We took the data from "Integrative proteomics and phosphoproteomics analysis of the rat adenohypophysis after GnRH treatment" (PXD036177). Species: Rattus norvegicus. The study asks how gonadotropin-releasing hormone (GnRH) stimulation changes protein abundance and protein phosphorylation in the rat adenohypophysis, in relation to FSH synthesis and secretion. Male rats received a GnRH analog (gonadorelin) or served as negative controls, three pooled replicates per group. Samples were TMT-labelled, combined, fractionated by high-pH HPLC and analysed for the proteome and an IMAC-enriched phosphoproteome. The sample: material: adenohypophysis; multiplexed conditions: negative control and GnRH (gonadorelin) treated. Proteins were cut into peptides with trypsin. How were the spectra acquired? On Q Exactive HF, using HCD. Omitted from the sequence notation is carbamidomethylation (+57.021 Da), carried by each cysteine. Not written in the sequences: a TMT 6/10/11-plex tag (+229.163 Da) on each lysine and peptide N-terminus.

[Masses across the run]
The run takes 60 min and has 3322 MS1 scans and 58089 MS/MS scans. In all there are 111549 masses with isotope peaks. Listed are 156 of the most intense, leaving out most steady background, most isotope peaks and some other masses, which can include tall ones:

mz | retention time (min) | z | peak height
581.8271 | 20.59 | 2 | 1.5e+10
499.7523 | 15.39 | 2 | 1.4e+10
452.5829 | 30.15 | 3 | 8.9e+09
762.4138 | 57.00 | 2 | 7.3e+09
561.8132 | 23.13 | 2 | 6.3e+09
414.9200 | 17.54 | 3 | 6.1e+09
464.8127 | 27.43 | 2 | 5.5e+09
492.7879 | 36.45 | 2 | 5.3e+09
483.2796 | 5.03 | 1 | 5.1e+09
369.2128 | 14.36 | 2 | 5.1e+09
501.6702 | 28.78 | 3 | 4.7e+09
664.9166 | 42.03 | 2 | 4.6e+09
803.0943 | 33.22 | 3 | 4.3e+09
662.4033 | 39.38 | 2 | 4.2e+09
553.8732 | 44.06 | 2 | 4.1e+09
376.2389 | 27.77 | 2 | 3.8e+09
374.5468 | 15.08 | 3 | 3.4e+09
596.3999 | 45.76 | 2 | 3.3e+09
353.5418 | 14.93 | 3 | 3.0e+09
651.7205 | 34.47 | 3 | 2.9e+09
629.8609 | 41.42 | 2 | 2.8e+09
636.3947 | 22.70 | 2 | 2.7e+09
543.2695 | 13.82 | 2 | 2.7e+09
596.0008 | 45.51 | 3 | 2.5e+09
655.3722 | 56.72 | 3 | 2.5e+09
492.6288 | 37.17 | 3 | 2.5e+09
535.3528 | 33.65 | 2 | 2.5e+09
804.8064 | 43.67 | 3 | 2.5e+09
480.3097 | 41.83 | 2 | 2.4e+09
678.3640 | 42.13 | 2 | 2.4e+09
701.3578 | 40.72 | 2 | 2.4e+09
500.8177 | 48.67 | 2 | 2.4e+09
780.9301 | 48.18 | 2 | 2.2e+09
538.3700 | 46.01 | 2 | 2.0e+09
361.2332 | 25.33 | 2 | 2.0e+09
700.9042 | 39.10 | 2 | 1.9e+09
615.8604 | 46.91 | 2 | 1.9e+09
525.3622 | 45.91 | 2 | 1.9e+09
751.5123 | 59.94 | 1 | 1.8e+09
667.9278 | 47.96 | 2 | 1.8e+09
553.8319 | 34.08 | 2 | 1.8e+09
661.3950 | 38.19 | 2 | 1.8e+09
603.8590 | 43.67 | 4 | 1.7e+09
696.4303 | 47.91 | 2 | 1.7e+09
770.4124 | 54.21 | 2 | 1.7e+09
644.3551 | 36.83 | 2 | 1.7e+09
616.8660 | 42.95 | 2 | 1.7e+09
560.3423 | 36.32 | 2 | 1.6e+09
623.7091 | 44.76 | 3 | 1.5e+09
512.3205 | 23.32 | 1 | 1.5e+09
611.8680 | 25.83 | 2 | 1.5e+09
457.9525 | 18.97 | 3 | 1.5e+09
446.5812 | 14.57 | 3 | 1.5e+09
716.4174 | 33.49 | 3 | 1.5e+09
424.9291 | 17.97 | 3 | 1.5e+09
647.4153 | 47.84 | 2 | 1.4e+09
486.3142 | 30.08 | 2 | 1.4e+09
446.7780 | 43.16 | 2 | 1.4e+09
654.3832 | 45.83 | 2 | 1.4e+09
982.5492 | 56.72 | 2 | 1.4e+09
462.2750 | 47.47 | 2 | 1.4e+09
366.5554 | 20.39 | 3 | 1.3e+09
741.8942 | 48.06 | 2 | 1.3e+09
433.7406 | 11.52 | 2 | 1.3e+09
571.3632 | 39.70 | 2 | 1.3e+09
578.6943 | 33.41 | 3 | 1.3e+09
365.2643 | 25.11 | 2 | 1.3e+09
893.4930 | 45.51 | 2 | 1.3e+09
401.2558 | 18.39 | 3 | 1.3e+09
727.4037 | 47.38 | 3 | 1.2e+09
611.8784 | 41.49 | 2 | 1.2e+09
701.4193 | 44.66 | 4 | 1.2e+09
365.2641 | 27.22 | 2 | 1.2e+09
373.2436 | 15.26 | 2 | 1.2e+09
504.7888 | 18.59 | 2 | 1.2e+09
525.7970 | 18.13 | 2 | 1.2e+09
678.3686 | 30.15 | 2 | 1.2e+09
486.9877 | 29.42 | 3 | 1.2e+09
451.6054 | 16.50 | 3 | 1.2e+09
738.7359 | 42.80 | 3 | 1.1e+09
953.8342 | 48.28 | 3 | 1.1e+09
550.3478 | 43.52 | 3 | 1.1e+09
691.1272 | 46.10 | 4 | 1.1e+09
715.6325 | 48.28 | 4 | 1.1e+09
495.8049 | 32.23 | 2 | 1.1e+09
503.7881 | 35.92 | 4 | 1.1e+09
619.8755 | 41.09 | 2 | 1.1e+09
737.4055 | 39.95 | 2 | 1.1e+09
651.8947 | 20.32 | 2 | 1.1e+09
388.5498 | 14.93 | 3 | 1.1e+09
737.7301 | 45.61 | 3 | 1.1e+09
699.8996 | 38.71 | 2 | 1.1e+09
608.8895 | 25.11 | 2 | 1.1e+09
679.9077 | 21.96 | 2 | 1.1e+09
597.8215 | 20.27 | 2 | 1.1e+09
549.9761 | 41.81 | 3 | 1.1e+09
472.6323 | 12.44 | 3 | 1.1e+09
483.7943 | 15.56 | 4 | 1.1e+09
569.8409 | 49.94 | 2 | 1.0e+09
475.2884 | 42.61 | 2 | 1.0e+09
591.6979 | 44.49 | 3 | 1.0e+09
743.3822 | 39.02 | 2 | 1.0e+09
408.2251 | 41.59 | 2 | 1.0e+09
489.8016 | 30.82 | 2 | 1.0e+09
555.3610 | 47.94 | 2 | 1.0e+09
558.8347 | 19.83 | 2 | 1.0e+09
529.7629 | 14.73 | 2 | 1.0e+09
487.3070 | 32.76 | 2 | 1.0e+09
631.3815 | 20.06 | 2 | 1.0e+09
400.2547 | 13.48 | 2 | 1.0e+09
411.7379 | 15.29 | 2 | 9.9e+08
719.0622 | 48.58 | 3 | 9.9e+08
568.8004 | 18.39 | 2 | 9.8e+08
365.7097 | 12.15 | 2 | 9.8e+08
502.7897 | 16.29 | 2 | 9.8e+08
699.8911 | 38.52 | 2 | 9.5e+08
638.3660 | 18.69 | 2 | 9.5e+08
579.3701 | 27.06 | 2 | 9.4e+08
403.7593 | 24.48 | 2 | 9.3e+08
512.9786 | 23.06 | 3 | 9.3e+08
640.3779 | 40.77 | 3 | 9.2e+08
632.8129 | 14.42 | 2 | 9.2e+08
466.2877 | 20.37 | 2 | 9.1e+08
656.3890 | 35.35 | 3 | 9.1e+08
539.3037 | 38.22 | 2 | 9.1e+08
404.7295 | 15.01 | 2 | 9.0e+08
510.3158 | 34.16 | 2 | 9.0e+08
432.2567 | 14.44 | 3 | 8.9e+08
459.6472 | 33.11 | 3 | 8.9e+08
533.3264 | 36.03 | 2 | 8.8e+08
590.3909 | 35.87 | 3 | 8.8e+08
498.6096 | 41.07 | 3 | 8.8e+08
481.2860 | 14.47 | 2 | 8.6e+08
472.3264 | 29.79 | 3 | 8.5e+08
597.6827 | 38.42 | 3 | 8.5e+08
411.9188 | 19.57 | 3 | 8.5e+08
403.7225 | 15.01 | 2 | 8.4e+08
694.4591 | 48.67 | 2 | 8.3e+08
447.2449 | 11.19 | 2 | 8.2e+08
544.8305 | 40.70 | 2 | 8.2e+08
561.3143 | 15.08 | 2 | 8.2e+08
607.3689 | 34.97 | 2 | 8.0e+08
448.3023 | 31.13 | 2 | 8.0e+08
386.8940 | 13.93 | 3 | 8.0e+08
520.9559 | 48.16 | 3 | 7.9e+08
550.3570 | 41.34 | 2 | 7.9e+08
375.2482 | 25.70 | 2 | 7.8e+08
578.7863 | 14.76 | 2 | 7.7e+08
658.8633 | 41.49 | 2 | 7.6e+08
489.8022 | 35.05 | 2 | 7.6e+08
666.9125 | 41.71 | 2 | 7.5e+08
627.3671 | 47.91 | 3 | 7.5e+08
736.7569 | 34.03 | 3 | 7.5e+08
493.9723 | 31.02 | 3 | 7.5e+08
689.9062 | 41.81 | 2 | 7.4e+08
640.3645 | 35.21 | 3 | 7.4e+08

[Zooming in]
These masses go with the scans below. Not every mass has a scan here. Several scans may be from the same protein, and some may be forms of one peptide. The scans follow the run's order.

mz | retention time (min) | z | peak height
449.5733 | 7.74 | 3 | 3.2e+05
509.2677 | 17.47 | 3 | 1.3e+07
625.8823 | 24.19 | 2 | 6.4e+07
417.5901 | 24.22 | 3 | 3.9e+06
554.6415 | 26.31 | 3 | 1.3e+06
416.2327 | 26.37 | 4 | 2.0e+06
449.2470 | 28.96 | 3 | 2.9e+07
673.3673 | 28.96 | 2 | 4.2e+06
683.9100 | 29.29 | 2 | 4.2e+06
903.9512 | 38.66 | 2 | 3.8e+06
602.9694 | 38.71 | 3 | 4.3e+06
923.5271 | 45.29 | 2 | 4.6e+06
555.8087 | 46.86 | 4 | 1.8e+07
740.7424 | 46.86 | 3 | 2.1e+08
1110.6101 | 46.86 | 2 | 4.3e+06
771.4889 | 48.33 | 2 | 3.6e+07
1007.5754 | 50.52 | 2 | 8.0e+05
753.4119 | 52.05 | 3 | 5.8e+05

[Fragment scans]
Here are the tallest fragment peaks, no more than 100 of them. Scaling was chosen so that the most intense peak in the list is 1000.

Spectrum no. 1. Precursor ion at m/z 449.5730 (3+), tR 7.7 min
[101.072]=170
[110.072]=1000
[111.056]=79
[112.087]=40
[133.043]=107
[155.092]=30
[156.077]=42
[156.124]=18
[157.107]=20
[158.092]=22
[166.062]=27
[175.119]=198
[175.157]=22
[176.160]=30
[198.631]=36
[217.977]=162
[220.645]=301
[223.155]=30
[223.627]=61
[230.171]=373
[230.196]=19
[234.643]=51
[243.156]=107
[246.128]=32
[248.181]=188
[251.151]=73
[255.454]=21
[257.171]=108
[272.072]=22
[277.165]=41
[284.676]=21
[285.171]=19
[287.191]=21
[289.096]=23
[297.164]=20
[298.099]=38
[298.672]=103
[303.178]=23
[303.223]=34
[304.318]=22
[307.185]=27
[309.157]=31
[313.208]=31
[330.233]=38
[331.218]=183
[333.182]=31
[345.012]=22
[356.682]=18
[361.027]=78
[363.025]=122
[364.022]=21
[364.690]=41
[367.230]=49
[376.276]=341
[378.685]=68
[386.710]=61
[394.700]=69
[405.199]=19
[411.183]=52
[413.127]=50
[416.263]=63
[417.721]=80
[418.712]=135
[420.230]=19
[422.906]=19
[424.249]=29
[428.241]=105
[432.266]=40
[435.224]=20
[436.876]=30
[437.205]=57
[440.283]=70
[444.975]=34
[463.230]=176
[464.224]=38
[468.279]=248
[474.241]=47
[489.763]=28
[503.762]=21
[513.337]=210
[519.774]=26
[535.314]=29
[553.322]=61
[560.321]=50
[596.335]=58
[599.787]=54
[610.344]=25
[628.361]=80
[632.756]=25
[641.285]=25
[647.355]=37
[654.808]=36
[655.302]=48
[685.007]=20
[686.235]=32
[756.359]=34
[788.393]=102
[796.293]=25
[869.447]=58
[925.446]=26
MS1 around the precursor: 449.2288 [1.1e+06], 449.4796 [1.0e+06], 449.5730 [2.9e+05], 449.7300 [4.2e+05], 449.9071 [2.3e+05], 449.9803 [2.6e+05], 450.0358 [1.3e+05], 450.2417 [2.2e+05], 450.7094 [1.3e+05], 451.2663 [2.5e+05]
Peak identities: 101.072 -> imm Q | 110.072 -> imm H | 112.087 -> imm R-NH3 | 157.107 -> y1-H2O | 158.092 -> y1-NH3 | 175.119 -> y1 | 230.171 -> whole tag | 277.165 -> y4^2 | 303.178 -> y2 | 303.223 -> a1 | 331.218 -> b1 | 416.263 -> y3 | 428.241 -> parent-CH4SO^3 | 432.266 -> b2 | 535.314 -> y4-H2O | 553.322 -> y4 | 560.321 -> b3 | 647.355 -> b4
Possible sequences:
  TTQSM(+15.99)HLQR [99%]
Probable co-eluting peptide: THQCLHCDHK (4+), giving 376.276 -> y1 | 468.279 -> b2 | 513.337 -> y2 | 596.335 -> b3 | 628.361 -> y3 | 788.393 -> y4 | 869.447 -> b5

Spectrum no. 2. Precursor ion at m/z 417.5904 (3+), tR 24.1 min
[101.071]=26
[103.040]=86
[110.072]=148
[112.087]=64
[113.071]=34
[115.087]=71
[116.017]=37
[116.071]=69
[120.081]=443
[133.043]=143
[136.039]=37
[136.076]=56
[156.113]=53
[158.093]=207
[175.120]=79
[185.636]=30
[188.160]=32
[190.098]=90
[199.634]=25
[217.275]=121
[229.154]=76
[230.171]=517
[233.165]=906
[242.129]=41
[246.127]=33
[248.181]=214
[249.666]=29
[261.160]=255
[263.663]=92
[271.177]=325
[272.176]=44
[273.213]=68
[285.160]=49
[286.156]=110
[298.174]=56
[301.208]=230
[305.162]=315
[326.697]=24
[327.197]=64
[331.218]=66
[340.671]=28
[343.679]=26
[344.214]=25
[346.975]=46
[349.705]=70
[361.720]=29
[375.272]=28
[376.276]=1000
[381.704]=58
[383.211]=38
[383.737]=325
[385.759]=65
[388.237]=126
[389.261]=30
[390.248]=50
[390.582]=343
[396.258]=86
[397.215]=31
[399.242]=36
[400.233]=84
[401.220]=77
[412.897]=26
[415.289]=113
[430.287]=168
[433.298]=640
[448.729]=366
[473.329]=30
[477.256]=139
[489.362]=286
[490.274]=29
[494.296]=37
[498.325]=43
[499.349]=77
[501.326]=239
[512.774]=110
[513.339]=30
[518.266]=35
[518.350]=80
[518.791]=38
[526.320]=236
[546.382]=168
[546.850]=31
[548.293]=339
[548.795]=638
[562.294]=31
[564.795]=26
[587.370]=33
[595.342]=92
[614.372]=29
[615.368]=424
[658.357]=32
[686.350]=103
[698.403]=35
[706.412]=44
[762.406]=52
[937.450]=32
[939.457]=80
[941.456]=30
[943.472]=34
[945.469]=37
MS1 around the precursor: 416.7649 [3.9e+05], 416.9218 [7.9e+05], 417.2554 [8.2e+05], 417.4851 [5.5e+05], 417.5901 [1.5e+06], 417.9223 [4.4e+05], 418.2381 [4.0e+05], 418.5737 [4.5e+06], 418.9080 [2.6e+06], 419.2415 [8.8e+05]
Peak identities: 230.171 -> whole tag | 331.218 -> b1 | 376.276 -> y1 | 396.258 -> parent-CH4SO^3 | 430.287 -> b2 | 473.329 -> a3 | 489.362 -> y2 | 501.326 -> b3 | 587.370 -> a4 | 615.368 -> b4 | 698.403 -> b5-CH4SO | 762.406 -> b5
Possible sequences:
  TVANM(+15.99)IK [99%]

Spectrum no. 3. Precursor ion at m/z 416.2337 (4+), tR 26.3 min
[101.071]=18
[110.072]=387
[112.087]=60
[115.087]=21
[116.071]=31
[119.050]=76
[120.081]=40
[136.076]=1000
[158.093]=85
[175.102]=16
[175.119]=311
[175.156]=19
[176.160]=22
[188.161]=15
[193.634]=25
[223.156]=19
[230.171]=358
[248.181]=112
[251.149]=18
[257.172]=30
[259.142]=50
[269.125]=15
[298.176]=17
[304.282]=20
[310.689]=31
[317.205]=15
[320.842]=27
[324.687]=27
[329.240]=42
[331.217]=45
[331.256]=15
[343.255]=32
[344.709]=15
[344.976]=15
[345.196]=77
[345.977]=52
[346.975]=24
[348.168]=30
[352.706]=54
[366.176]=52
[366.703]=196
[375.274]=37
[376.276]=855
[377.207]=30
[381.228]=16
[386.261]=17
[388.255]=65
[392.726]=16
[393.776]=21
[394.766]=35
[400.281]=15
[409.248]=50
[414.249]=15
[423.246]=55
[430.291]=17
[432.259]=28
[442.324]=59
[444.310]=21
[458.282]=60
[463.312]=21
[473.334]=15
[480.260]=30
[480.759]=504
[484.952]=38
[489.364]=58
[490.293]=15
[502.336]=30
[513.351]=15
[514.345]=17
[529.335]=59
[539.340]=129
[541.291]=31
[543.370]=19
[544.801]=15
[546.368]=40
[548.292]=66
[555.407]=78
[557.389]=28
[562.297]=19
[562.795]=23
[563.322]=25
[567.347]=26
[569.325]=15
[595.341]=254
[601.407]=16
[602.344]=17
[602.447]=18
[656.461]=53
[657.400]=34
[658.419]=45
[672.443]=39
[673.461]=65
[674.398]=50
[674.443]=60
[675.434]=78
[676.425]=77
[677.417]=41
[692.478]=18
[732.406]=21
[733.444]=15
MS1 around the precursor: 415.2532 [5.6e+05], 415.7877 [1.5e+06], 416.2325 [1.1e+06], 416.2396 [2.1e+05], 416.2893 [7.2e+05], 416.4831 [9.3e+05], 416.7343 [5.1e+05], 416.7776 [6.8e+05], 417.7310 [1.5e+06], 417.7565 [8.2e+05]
Peak identities: 110.072 -> imm H | 136.076 -> imm Y | 223.156 -> internal IH-CO | 230.171 -> whole tag | 251.149 -> internal IH | 298.176 -> b3^2 | 317.205 -> a1 | 320.842 -> b6^3 | 345.196 -> b1 | 366.176 -> internal HID | 366.703 -> b4^2 | 376.276 -> y1 | 423.246 -> b5^2 | 430.291 -> a2 | 458.282 -> b2 | 480.759 -> b6^2 | 539.340 -> y2 | 562.297 -> b7^2 | 562.795 -> b7^2+i | 567.347 -> a3 | 595.341 -> b3 | 732.406 -> b4
Possible sequences:
  DIHHIDYYK [99%]

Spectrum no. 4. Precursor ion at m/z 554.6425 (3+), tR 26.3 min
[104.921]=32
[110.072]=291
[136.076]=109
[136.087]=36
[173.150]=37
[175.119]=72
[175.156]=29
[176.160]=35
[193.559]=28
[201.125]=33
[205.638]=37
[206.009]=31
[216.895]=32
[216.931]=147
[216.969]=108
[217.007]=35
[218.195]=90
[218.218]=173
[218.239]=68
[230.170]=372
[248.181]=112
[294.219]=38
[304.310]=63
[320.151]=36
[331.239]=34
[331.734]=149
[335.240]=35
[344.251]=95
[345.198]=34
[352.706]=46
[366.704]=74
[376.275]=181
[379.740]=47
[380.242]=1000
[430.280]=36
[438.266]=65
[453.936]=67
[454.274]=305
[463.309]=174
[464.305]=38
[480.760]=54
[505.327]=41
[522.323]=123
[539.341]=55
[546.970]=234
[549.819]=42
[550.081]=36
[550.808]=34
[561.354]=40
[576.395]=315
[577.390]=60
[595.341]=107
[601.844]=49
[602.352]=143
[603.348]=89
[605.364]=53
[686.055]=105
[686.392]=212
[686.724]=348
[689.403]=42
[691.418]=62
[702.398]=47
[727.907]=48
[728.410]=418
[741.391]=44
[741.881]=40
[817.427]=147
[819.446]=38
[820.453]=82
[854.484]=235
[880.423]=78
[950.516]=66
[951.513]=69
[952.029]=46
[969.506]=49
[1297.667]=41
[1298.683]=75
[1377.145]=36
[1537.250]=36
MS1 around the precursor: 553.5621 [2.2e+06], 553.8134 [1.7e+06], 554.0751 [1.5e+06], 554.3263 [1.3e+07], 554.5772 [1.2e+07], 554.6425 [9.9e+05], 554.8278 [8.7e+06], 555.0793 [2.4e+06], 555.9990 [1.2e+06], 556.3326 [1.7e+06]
Same neutral mass as scan 3, in a different charge state and at about the same time. The peaks in common include scan 3's b1, b3, b4^2, b6^2, y1 and y2.
Peak identities: 110.072 -> imm H | 136.076 -> imm Y | 230.170 -> whole tag | 345.198 -> b1 | 366.704 -> b4^2 | 376.275 -> y1 | 480.760 -> b6^2 | 539.341 -> y2 | 595.341 -> b3 | 702.398 -> y3 | 817.427 -> y4
Possible sequences:
  DIHHIDYYK [90%]

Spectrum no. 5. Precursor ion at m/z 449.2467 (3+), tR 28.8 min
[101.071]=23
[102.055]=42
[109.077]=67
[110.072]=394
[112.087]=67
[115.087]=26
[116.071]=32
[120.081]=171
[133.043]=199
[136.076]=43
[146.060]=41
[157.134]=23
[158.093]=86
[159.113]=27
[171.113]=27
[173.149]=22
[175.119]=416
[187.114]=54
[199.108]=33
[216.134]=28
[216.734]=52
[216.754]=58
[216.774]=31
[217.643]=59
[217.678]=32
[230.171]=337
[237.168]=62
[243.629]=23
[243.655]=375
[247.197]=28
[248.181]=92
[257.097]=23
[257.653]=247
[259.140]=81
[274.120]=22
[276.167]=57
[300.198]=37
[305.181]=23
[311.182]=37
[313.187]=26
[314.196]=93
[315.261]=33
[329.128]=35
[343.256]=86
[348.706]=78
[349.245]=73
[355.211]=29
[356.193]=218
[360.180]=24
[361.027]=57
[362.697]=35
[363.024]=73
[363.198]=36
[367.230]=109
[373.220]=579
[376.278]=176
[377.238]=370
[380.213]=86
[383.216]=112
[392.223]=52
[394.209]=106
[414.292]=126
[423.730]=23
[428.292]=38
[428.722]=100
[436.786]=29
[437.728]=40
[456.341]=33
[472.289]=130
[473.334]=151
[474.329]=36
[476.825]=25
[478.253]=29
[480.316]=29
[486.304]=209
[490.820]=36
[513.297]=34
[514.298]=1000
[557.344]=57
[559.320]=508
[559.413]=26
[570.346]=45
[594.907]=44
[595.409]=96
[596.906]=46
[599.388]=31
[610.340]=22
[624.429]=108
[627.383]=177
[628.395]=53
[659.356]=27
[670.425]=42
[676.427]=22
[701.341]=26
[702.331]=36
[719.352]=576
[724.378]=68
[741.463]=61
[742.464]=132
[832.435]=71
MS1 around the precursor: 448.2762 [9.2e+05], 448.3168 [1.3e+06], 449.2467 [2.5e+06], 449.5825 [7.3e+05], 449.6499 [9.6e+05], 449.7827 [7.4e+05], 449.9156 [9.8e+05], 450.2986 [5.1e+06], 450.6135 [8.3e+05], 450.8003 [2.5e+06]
Peak identities: 110.072 -> imm H | 112.087 -> imm R-NH3 | 120.081 -> imm F | 133.043 -> imm C(cam) | 158.093 -> y1-NH3 | 171.113 -> internal PT-CO | 175.119 -> y1 | 187.114 -> y3^2 | 199.108 -> internal PT | 230.171 -> whole tag | 257.653 -> b2^2 | 259.140 -> y2-NH3 | 276.167 -> y2 | 314.196 -> b3^2 | 349.245 -> a1 | 355.211 -> y3-H2O | 356.193 -> y3-NH3 | 360.180 -> y6^2 | 373.220 -> y3 | 377.238 -> b1 | 394.209 -> b4^2 | 428.722 -> b5-H2O^2 | 437.728 -> b5^2 | 472.289 -> y4 | 478.253 -> b6-H2O^2 | 486.304 -> a2 | 514.298 -> b2 | 559.320 -> y5 | 599.388 -> a3 | 627.383 -> b3 | 701.341 -> y6-H2O | 702.331 -> y6-NH3 | 719.352 -> y6 | 832.435 -> y7
Possible sequences:
  FHLCSVPTR [99%]

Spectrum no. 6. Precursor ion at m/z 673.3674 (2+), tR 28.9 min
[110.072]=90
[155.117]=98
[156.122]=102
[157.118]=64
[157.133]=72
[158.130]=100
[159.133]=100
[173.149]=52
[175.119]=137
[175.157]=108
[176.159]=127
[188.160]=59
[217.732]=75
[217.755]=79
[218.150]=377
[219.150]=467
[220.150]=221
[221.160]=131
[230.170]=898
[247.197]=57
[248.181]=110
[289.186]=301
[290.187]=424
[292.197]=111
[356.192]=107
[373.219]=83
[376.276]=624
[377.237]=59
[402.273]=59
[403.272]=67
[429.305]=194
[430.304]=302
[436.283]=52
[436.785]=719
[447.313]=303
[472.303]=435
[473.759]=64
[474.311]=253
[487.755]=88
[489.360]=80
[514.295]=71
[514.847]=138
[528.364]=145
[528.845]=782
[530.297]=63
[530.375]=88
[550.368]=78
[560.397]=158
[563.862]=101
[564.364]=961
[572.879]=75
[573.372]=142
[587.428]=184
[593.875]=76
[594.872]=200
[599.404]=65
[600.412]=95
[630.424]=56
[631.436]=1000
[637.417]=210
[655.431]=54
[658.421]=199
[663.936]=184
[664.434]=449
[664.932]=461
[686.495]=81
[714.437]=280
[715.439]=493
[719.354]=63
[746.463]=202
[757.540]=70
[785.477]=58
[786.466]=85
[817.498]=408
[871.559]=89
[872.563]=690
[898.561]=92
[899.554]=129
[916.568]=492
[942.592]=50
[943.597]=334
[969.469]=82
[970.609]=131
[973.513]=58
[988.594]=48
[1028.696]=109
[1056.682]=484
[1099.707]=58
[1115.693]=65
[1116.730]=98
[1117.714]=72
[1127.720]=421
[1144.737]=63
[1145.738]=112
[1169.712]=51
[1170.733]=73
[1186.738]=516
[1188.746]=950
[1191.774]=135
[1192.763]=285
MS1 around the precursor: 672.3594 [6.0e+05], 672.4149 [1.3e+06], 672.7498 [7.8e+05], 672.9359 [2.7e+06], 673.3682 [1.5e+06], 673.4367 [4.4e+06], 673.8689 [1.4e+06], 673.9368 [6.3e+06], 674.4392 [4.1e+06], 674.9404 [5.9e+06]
The same neutral mass as scan 5, in a different charge state and at about the same time. The peaks in common include that scan's b1, b2, y1, y3 and y6.
Peak identities: 110.072 -> imm H | 175.119 -> y1 | 230.170 -> whole tag | 356.192 -> y3-NH3 | 373.219 -> y3 | 377.237 -> b1 | 514.295 -> b2 | 719.354 -> y6 | 973.513 -> b6
Possible sequences:
  FHLCSVPTR [90%]

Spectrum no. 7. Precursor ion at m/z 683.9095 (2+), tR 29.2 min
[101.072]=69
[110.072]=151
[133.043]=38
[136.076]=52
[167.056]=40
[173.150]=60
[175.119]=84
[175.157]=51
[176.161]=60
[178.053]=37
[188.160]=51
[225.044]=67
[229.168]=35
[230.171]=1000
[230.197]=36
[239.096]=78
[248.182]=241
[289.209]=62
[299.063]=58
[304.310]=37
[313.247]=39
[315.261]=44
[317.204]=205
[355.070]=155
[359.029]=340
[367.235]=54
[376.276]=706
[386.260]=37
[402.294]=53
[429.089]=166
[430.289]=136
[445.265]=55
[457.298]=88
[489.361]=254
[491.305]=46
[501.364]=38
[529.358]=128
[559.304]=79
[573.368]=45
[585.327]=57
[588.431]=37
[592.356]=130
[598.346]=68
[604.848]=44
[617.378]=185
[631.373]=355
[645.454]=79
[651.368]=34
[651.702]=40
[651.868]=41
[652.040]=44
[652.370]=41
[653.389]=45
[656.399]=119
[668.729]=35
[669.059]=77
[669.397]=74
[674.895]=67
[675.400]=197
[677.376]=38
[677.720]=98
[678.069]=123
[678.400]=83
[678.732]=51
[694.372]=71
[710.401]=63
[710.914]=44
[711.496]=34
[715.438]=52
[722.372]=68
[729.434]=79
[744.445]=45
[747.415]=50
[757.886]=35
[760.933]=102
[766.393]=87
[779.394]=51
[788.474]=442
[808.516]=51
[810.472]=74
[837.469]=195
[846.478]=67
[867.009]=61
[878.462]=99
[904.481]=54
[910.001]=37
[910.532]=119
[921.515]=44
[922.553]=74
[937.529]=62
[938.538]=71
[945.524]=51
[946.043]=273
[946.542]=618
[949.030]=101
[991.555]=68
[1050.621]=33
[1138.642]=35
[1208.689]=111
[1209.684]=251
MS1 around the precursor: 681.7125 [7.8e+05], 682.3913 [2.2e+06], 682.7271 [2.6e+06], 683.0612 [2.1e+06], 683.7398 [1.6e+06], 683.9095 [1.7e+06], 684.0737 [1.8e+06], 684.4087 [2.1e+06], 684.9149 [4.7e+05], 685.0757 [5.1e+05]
Peak identities: 101.072 -> imm Q | 136.076 -> imm Y | 230.171 -> whole tag | 289.209 -> a1 | 317.204 -> b1 | 376.276 -> y1 | 445.265 -> b2 | 489.361 -> y2 | 559.304 -> b3 | 588.431 -> y3 | 645.454 -> y4 | 675.400 -> parent-NH3^2 | 694.372 -> a4 | 722.372 -> b4 | 779.394 -> b5 | 808.516 -> y5 | 878.462 -> b6 | 922.553 -> y6 | 991.555 -> b7 | 1050.621 -> y7
Possible sequences:
  SQNYGVLK [99%]

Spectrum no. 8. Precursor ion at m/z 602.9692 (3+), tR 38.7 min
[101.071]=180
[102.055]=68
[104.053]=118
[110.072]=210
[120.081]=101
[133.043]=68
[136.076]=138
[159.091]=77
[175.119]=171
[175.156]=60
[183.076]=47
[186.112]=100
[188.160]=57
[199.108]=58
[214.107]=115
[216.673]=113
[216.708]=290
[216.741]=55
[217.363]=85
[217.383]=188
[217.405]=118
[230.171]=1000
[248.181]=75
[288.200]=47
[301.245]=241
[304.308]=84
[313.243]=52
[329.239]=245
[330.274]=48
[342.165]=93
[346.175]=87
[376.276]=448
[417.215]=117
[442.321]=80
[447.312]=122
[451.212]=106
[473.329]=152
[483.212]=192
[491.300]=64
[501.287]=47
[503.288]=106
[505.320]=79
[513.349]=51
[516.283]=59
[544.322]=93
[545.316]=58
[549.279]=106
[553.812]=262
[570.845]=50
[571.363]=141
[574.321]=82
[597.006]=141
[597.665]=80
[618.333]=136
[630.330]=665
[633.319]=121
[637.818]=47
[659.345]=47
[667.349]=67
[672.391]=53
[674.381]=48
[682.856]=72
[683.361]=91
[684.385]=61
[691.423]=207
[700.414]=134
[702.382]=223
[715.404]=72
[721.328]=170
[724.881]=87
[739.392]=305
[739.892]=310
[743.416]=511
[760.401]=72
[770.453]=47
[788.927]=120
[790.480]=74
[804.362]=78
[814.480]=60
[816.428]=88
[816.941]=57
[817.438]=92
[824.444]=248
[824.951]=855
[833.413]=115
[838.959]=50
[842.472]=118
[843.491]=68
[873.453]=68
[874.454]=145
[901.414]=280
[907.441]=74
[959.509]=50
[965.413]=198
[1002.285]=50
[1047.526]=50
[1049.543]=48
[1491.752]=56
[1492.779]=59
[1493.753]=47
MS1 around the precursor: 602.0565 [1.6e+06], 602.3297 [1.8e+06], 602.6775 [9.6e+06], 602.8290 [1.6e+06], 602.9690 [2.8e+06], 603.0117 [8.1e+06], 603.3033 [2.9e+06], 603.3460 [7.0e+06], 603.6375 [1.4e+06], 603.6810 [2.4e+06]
Peak identities: 104.053 -> imm M | 159.091 -> imm W | 175.119 -> y1 | 230.171 -> whole tag | 346.175 -> y3-NH3 | 451.212 -> y8-CH4SO^2 | 483.212 -> y8^2 | 549.279 -> y4 | 630.330 -> b4 | 721.328 -> y6 | 743.416 -> b5 | 804.362 -> y7-CH4SO | 901.414 -> y8-CH4SO | 965.413 -> y8
Possible sequences:
  TSPDLVPM(+15.99)GDWTSR [90%]

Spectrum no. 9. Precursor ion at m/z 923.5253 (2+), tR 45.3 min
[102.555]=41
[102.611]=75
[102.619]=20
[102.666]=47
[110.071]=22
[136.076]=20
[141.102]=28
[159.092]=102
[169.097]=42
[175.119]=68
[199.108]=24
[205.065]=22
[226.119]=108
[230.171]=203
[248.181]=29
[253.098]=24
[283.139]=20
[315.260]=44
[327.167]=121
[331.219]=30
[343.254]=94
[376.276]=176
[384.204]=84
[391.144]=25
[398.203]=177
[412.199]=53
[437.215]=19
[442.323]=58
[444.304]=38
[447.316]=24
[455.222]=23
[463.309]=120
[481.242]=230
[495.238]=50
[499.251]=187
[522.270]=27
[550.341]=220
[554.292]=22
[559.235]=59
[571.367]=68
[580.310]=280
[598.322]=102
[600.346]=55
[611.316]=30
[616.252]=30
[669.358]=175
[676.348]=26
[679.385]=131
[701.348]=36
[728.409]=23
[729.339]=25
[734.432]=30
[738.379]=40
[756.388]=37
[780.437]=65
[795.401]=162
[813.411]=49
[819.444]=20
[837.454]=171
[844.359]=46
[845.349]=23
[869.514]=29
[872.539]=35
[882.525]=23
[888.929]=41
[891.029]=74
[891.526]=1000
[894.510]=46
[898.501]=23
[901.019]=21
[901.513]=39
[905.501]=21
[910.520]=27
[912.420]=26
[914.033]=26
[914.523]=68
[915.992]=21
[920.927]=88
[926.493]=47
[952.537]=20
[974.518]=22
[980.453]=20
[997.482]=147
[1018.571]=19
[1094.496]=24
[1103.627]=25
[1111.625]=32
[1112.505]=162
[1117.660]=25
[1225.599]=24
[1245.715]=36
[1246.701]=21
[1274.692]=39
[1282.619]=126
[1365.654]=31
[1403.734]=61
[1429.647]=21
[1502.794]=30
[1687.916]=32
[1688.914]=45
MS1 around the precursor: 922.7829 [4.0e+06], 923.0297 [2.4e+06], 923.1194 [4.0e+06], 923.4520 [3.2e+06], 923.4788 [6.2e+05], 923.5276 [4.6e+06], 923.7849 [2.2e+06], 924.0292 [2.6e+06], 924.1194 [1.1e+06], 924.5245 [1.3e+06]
Peak identities: 136.076 -> imm Y | 175.119 -> y1 | 230.171 -> whole tag | 315.260 -> a1 | 343.254 -> b1 | 442.323 -> b2 | 571.367 -> b3 | 600.346 -> y6 | 728.409 -> y7 | 734.432 -> b4 | 905.501 -> b7 | 914.033 -> parent-H2O^2 | 914.523 -> parent-NH3^2 | 1018.571 -> b8 | 1111.625 -> y12 | 1117.660 -> b9 | 1245.715 -> b10 | 1274.692 -> y13 | 1403.734 -> y14 | 1502.794 -> y15
Possible sequences:
  LVEYGGGLVQPGASLR at M+1 [85%]
  something else [15%]

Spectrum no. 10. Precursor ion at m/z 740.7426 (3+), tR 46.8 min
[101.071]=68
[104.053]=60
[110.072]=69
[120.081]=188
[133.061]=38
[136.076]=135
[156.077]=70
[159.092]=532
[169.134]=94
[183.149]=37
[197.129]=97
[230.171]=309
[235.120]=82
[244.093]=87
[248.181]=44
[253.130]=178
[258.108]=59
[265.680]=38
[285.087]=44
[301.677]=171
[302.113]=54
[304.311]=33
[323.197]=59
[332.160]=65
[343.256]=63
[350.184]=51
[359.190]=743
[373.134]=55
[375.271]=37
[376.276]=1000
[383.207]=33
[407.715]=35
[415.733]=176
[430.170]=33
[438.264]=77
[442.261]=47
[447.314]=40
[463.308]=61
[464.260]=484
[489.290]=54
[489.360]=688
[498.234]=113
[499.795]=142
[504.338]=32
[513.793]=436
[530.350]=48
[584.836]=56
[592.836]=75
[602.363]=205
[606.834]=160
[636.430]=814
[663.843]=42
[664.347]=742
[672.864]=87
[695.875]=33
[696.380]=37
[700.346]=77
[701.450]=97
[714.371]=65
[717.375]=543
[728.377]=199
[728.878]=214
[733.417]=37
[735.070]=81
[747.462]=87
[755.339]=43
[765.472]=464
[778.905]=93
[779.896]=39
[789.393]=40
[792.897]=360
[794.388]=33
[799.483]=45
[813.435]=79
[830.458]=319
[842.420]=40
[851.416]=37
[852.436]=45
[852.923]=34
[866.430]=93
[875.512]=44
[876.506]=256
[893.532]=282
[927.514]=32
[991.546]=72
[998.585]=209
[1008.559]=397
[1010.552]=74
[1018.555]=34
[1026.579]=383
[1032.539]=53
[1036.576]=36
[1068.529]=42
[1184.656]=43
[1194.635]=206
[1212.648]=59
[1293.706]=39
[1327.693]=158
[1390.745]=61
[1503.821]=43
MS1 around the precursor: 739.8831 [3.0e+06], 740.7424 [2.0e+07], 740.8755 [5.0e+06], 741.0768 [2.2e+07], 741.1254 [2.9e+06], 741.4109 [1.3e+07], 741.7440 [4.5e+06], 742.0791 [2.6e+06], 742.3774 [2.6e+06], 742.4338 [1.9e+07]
Peak identities: 101.071 -> imm Q | 120.081 -> imm F | 159.092 -> imm W | 169.134 -> internal PV-CO | 197.129 -> internal PV | 230.171 -> whole tag | 244.093 -> internal DQ | 258.108 -> internal QE | 301.677 -> b3^2 | 302.113 -> internal WD | 350.184 -> b4-H2O^2 | 359.190 -> b4^2 | 373.134 -> internal DQE | 376.276 -> y1 | 383.207 -> internal PVW | 415.733 -> b5^2 | 430.170 -> internal WDQ | 438.264 -> y5-H2O^2 | 464.260 -> b6^2 | 489.360 -> y2 | 498.234 -> internal PVWD | 513.793 -> b7^2 | 606.834 -> b8^2 | 636.430 -> y3 | 664.347 -> b9^2 | 700.346 -> b4-NH3 | 717.375 -> b4 | 728.377 -> b10^2 | 728.878 -> b10^2+i | 735.070 -> parent-NH3^3 | 747.462 -> y4-H2O | 755.339 -> internal PVWDQE | 765.472 -> y4 | 792.897 -> b11^2 | 813.435 -> b5-NH3 | 830.458 -> b5 | 866.430 -> b12^2 | 875.512 -> y5-H2O | 876.506 -> y5-NH3 | 893.532 -> y5 | 927.514 -> b6 | 998.585 -> a7 | 1008.559 -> y6 | 1026.579 -> b7 | 1184.656 -> a8 | 1194.635 -> y7 | 1212.648 -> b8 | 1293.706 -> y8 | 1327.693 -> b9
Possible sequences:
  RTDDIPVWDQEFLK [99%]

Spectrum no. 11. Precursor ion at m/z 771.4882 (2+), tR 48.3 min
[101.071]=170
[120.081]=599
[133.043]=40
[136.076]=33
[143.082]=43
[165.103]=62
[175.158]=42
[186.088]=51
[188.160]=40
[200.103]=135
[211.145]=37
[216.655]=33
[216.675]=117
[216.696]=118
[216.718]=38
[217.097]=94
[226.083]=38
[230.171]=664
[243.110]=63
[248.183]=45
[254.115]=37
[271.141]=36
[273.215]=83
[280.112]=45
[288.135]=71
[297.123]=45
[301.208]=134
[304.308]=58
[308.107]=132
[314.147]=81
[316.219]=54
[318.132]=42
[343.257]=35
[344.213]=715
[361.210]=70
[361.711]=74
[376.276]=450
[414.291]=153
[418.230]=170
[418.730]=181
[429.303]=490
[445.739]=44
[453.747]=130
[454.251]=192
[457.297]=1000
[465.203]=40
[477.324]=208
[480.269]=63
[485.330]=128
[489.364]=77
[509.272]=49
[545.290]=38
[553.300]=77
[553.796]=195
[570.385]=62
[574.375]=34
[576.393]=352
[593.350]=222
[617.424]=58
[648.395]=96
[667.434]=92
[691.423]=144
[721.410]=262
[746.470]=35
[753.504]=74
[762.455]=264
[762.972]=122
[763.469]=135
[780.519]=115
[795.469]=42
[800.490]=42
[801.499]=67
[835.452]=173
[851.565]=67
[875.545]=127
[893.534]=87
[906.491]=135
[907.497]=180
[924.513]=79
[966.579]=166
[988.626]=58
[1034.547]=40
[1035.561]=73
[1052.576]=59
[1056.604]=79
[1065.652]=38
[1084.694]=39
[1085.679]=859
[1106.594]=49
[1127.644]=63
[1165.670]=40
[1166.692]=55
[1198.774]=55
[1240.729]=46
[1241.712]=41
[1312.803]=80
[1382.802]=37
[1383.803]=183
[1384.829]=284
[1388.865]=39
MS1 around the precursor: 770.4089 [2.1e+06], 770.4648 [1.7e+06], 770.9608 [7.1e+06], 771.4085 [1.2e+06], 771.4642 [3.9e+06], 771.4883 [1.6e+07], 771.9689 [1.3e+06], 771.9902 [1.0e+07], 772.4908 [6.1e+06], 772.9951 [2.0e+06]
Peak identities: 211.145 -> internal IP | 230.171 -> whole tag | 316.219 -> a1 | 344.213 -> b1 | 376.276 -> y1 | 429.303 -> a2 | 457.297 -> b2 | 477.324 -> y2 | 576.393 -> y3 | 667.434 -> b4 | 691.423 -> y4 | 762.455 -> y5 | 762.972 -> parent-NH3^2 | 763.469 -> parent-NH3^2+i | 780.519 -> b5 | 875.545 -> y6 | 966.579 -> b7 | 988.626 -> y7 | 1065.652 -> b8 | 1085.679 -> y8 | 1166.692 -> b9
Possible sequences:
  NIPLLADVTK [99%]

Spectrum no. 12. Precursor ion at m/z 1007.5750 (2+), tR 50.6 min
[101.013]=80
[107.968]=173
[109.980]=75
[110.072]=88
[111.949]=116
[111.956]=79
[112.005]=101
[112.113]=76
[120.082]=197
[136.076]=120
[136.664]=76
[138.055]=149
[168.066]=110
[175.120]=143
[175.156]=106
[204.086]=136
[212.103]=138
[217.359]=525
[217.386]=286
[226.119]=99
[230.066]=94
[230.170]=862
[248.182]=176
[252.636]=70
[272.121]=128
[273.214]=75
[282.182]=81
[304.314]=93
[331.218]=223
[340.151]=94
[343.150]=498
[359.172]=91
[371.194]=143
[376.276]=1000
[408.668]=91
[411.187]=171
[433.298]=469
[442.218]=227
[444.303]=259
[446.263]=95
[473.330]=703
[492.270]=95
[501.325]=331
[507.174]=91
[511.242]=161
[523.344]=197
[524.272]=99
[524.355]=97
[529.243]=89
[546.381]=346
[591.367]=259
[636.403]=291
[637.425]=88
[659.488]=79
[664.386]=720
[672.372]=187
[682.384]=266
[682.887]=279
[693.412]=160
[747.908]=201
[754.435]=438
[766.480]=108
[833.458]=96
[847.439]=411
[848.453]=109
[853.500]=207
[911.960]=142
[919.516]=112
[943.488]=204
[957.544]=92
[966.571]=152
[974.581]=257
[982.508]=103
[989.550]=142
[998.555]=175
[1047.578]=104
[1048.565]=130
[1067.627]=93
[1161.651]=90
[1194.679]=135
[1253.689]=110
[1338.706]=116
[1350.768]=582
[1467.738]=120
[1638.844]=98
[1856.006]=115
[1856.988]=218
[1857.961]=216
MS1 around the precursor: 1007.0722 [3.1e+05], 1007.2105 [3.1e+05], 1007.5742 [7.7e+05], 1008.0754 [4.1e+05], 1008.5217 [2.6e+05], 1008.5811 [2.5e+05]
Peak identities: 136.076 -> imm Y | 230.170 -> whole tag | 331.218 -> b1 | 376.276 -> y1 | 433.298 -> y2 | 444.303 -> b2 | 473.330 -> a3 | 501.325 -> b3 | 591.367 -> y4 | 664.386 -> b4 | 754.435 -> y5 | 833.458 -> y13-H2O^2 | 853.500 -> y6 | 966.571 -> y7 | 1048.565 -> b7 | 1067.627 -> y8 | 1161.651 -> b8 | 1350.768 -> y10
Possible sequences:
  TIGYPWTLVYGTGK [99%]

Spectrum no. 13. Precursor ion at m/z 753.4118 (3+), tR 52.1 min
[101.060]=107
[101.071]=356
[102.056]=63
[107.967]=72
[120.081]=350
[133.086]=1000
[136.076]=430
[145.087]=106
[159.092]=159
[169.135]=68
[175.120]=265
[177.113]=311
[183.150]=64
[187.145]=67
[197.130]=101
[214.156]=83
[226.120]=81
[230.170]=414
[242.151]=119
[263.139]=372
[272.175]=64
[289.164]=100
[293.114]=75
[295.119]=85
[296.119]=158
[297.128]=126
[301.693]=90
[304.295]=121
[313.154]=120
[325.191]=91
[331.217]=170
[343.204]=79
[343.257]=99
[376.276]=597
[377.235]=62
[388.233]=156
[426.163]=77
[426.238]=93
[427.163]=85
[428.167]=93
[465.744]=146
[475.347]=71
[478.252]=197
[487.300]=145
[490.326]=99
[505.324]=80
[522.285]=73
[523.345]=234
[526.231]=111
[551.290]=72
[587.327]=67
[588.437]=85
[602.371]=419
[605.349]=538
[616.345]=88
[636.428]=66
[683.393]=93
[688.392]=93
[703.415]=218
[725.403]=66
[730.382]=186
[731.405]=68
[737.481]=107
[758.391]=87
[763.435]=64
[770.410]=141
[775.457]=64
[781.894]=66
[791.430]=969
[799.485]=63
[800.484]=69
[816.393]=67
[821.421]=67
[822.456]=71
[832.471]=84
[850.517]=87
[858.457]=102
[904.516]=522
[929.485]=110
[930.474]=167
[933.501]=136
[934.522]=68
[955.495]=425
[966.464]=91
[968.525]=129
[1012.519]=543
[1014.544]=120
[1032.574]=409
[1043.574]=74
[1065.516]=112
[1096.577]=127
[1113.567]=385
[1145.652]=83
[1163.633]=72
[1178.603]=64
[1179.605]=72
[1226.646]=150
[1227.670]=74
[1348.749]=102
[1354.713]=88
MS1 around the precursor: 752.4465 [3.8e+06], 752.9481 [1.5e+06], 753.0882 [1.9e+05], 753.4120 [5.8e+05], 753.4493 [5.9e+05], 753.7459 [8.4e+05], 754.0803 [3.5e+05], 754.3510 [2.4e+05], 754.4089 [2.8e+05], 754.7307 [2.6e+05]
Peak identities: 101.071 -> imm Q | 102.056 -> imm E | 120.081 -> imm F | 145.087 -> y2^2 | 159.092 -> imm W | 175.120 -> y1 | 230.170 -> whole tag | 289.164 -> y2 | 377.235 -> b1 | 388.233 -> y3 | 478.252 -> y8^2 | 487.300 -> y4 | 490.326 -> b2 | 605.349 -> b3 | 616.345 -> y5 | 725.403 -> y13-H2O^2 | 730.382 -> y6 | 763.435 -> a4 | 791.430 -> b4 | 858.457 -> y7 | 904.516 -> b5 | 955.495 -> y8 | 1012.519 -> y9 | 1032.574 -> b6 | 1113.567 -> y10 | 1145.652 -> b7 | 1226.646 -> y11 | 1354.713 -> y12
Possible sequences:
  FIDWIQLTGPQNEVVNR [99%]

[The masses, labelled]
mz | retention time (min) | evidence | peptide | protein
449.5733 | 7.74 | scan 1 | TTQSM(+15.99)HLQR | Arhgap12
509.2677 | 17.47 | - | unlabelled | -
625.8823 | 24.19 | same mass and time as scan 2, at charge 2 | TVANM(+15.99)IK | Skp1
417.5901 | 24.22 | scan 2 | TVANM(+15.99)IK | Skp1
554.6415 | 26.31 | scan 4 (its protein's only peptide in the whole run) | DIHHIDYYK | Fgfr1 (rests on one peptide)
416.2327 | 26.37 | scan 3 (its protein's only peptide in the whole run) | DIHHIDYYK | Fgfr1 (rests on one peptide)
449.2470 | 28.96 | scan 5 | FHLCSVPTR | Ap2a2
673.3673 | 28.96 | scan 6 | FHLCSVPTR | Ap2a2
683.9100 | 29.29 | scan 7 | SQNYGVLK | Prdx2
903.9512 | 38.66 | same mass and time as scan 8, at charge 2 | TSPDLVPM(+15.99)GDWTSR | Ap2a2
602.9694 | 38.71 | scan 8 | TSPDLVPM(+15.99)GDWTSR | Ap2a2
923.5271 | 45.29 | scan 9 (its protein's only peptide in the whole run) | LVEYGGGLVQPGASLR at M+1 | Ig-like domain-containing protein (A0A8I6A7R6) (rests on one peptide)
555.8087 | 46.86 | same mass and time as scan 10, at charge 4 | RTDDIPVWDQEFLK | Skp1
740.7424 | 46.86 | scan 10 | RTDDIPVWDQEFLK | Skp1
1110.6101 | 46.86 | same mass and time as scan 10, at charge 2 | RTDDIPVWDQEFLK | Skp1
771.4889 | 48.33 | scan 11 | NIPLLADVTK | Prdx2
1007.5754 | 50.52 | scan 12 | TIGYPWTLVYGTGK | Oxr1
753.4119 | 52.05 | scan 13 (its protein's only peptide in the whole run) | FIDWIQLTGPQNEVVNR | Cxadrl1 (rests on one peptide)

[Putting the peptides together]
- Scans 2 and 10: 2 peptides of S-phase kinase-associated protein 1 (Skp1, Q6PEC4). These scans cover residues 81-94 and 122-128 of its 163 residues.
- Scans 5, 6 and 8: 2 peptides of AP-2 complex subunit alpha-2 (Ap2a2, P18484). These scans cover residues 178-191 and 529-537 of its 938 residues.
- Scans 7 and 11: 2 peptides of Peroxiredoxin-2 (Prdx2, P35704). These scans cover residues 100-109 and 112-119 of its 198 residues.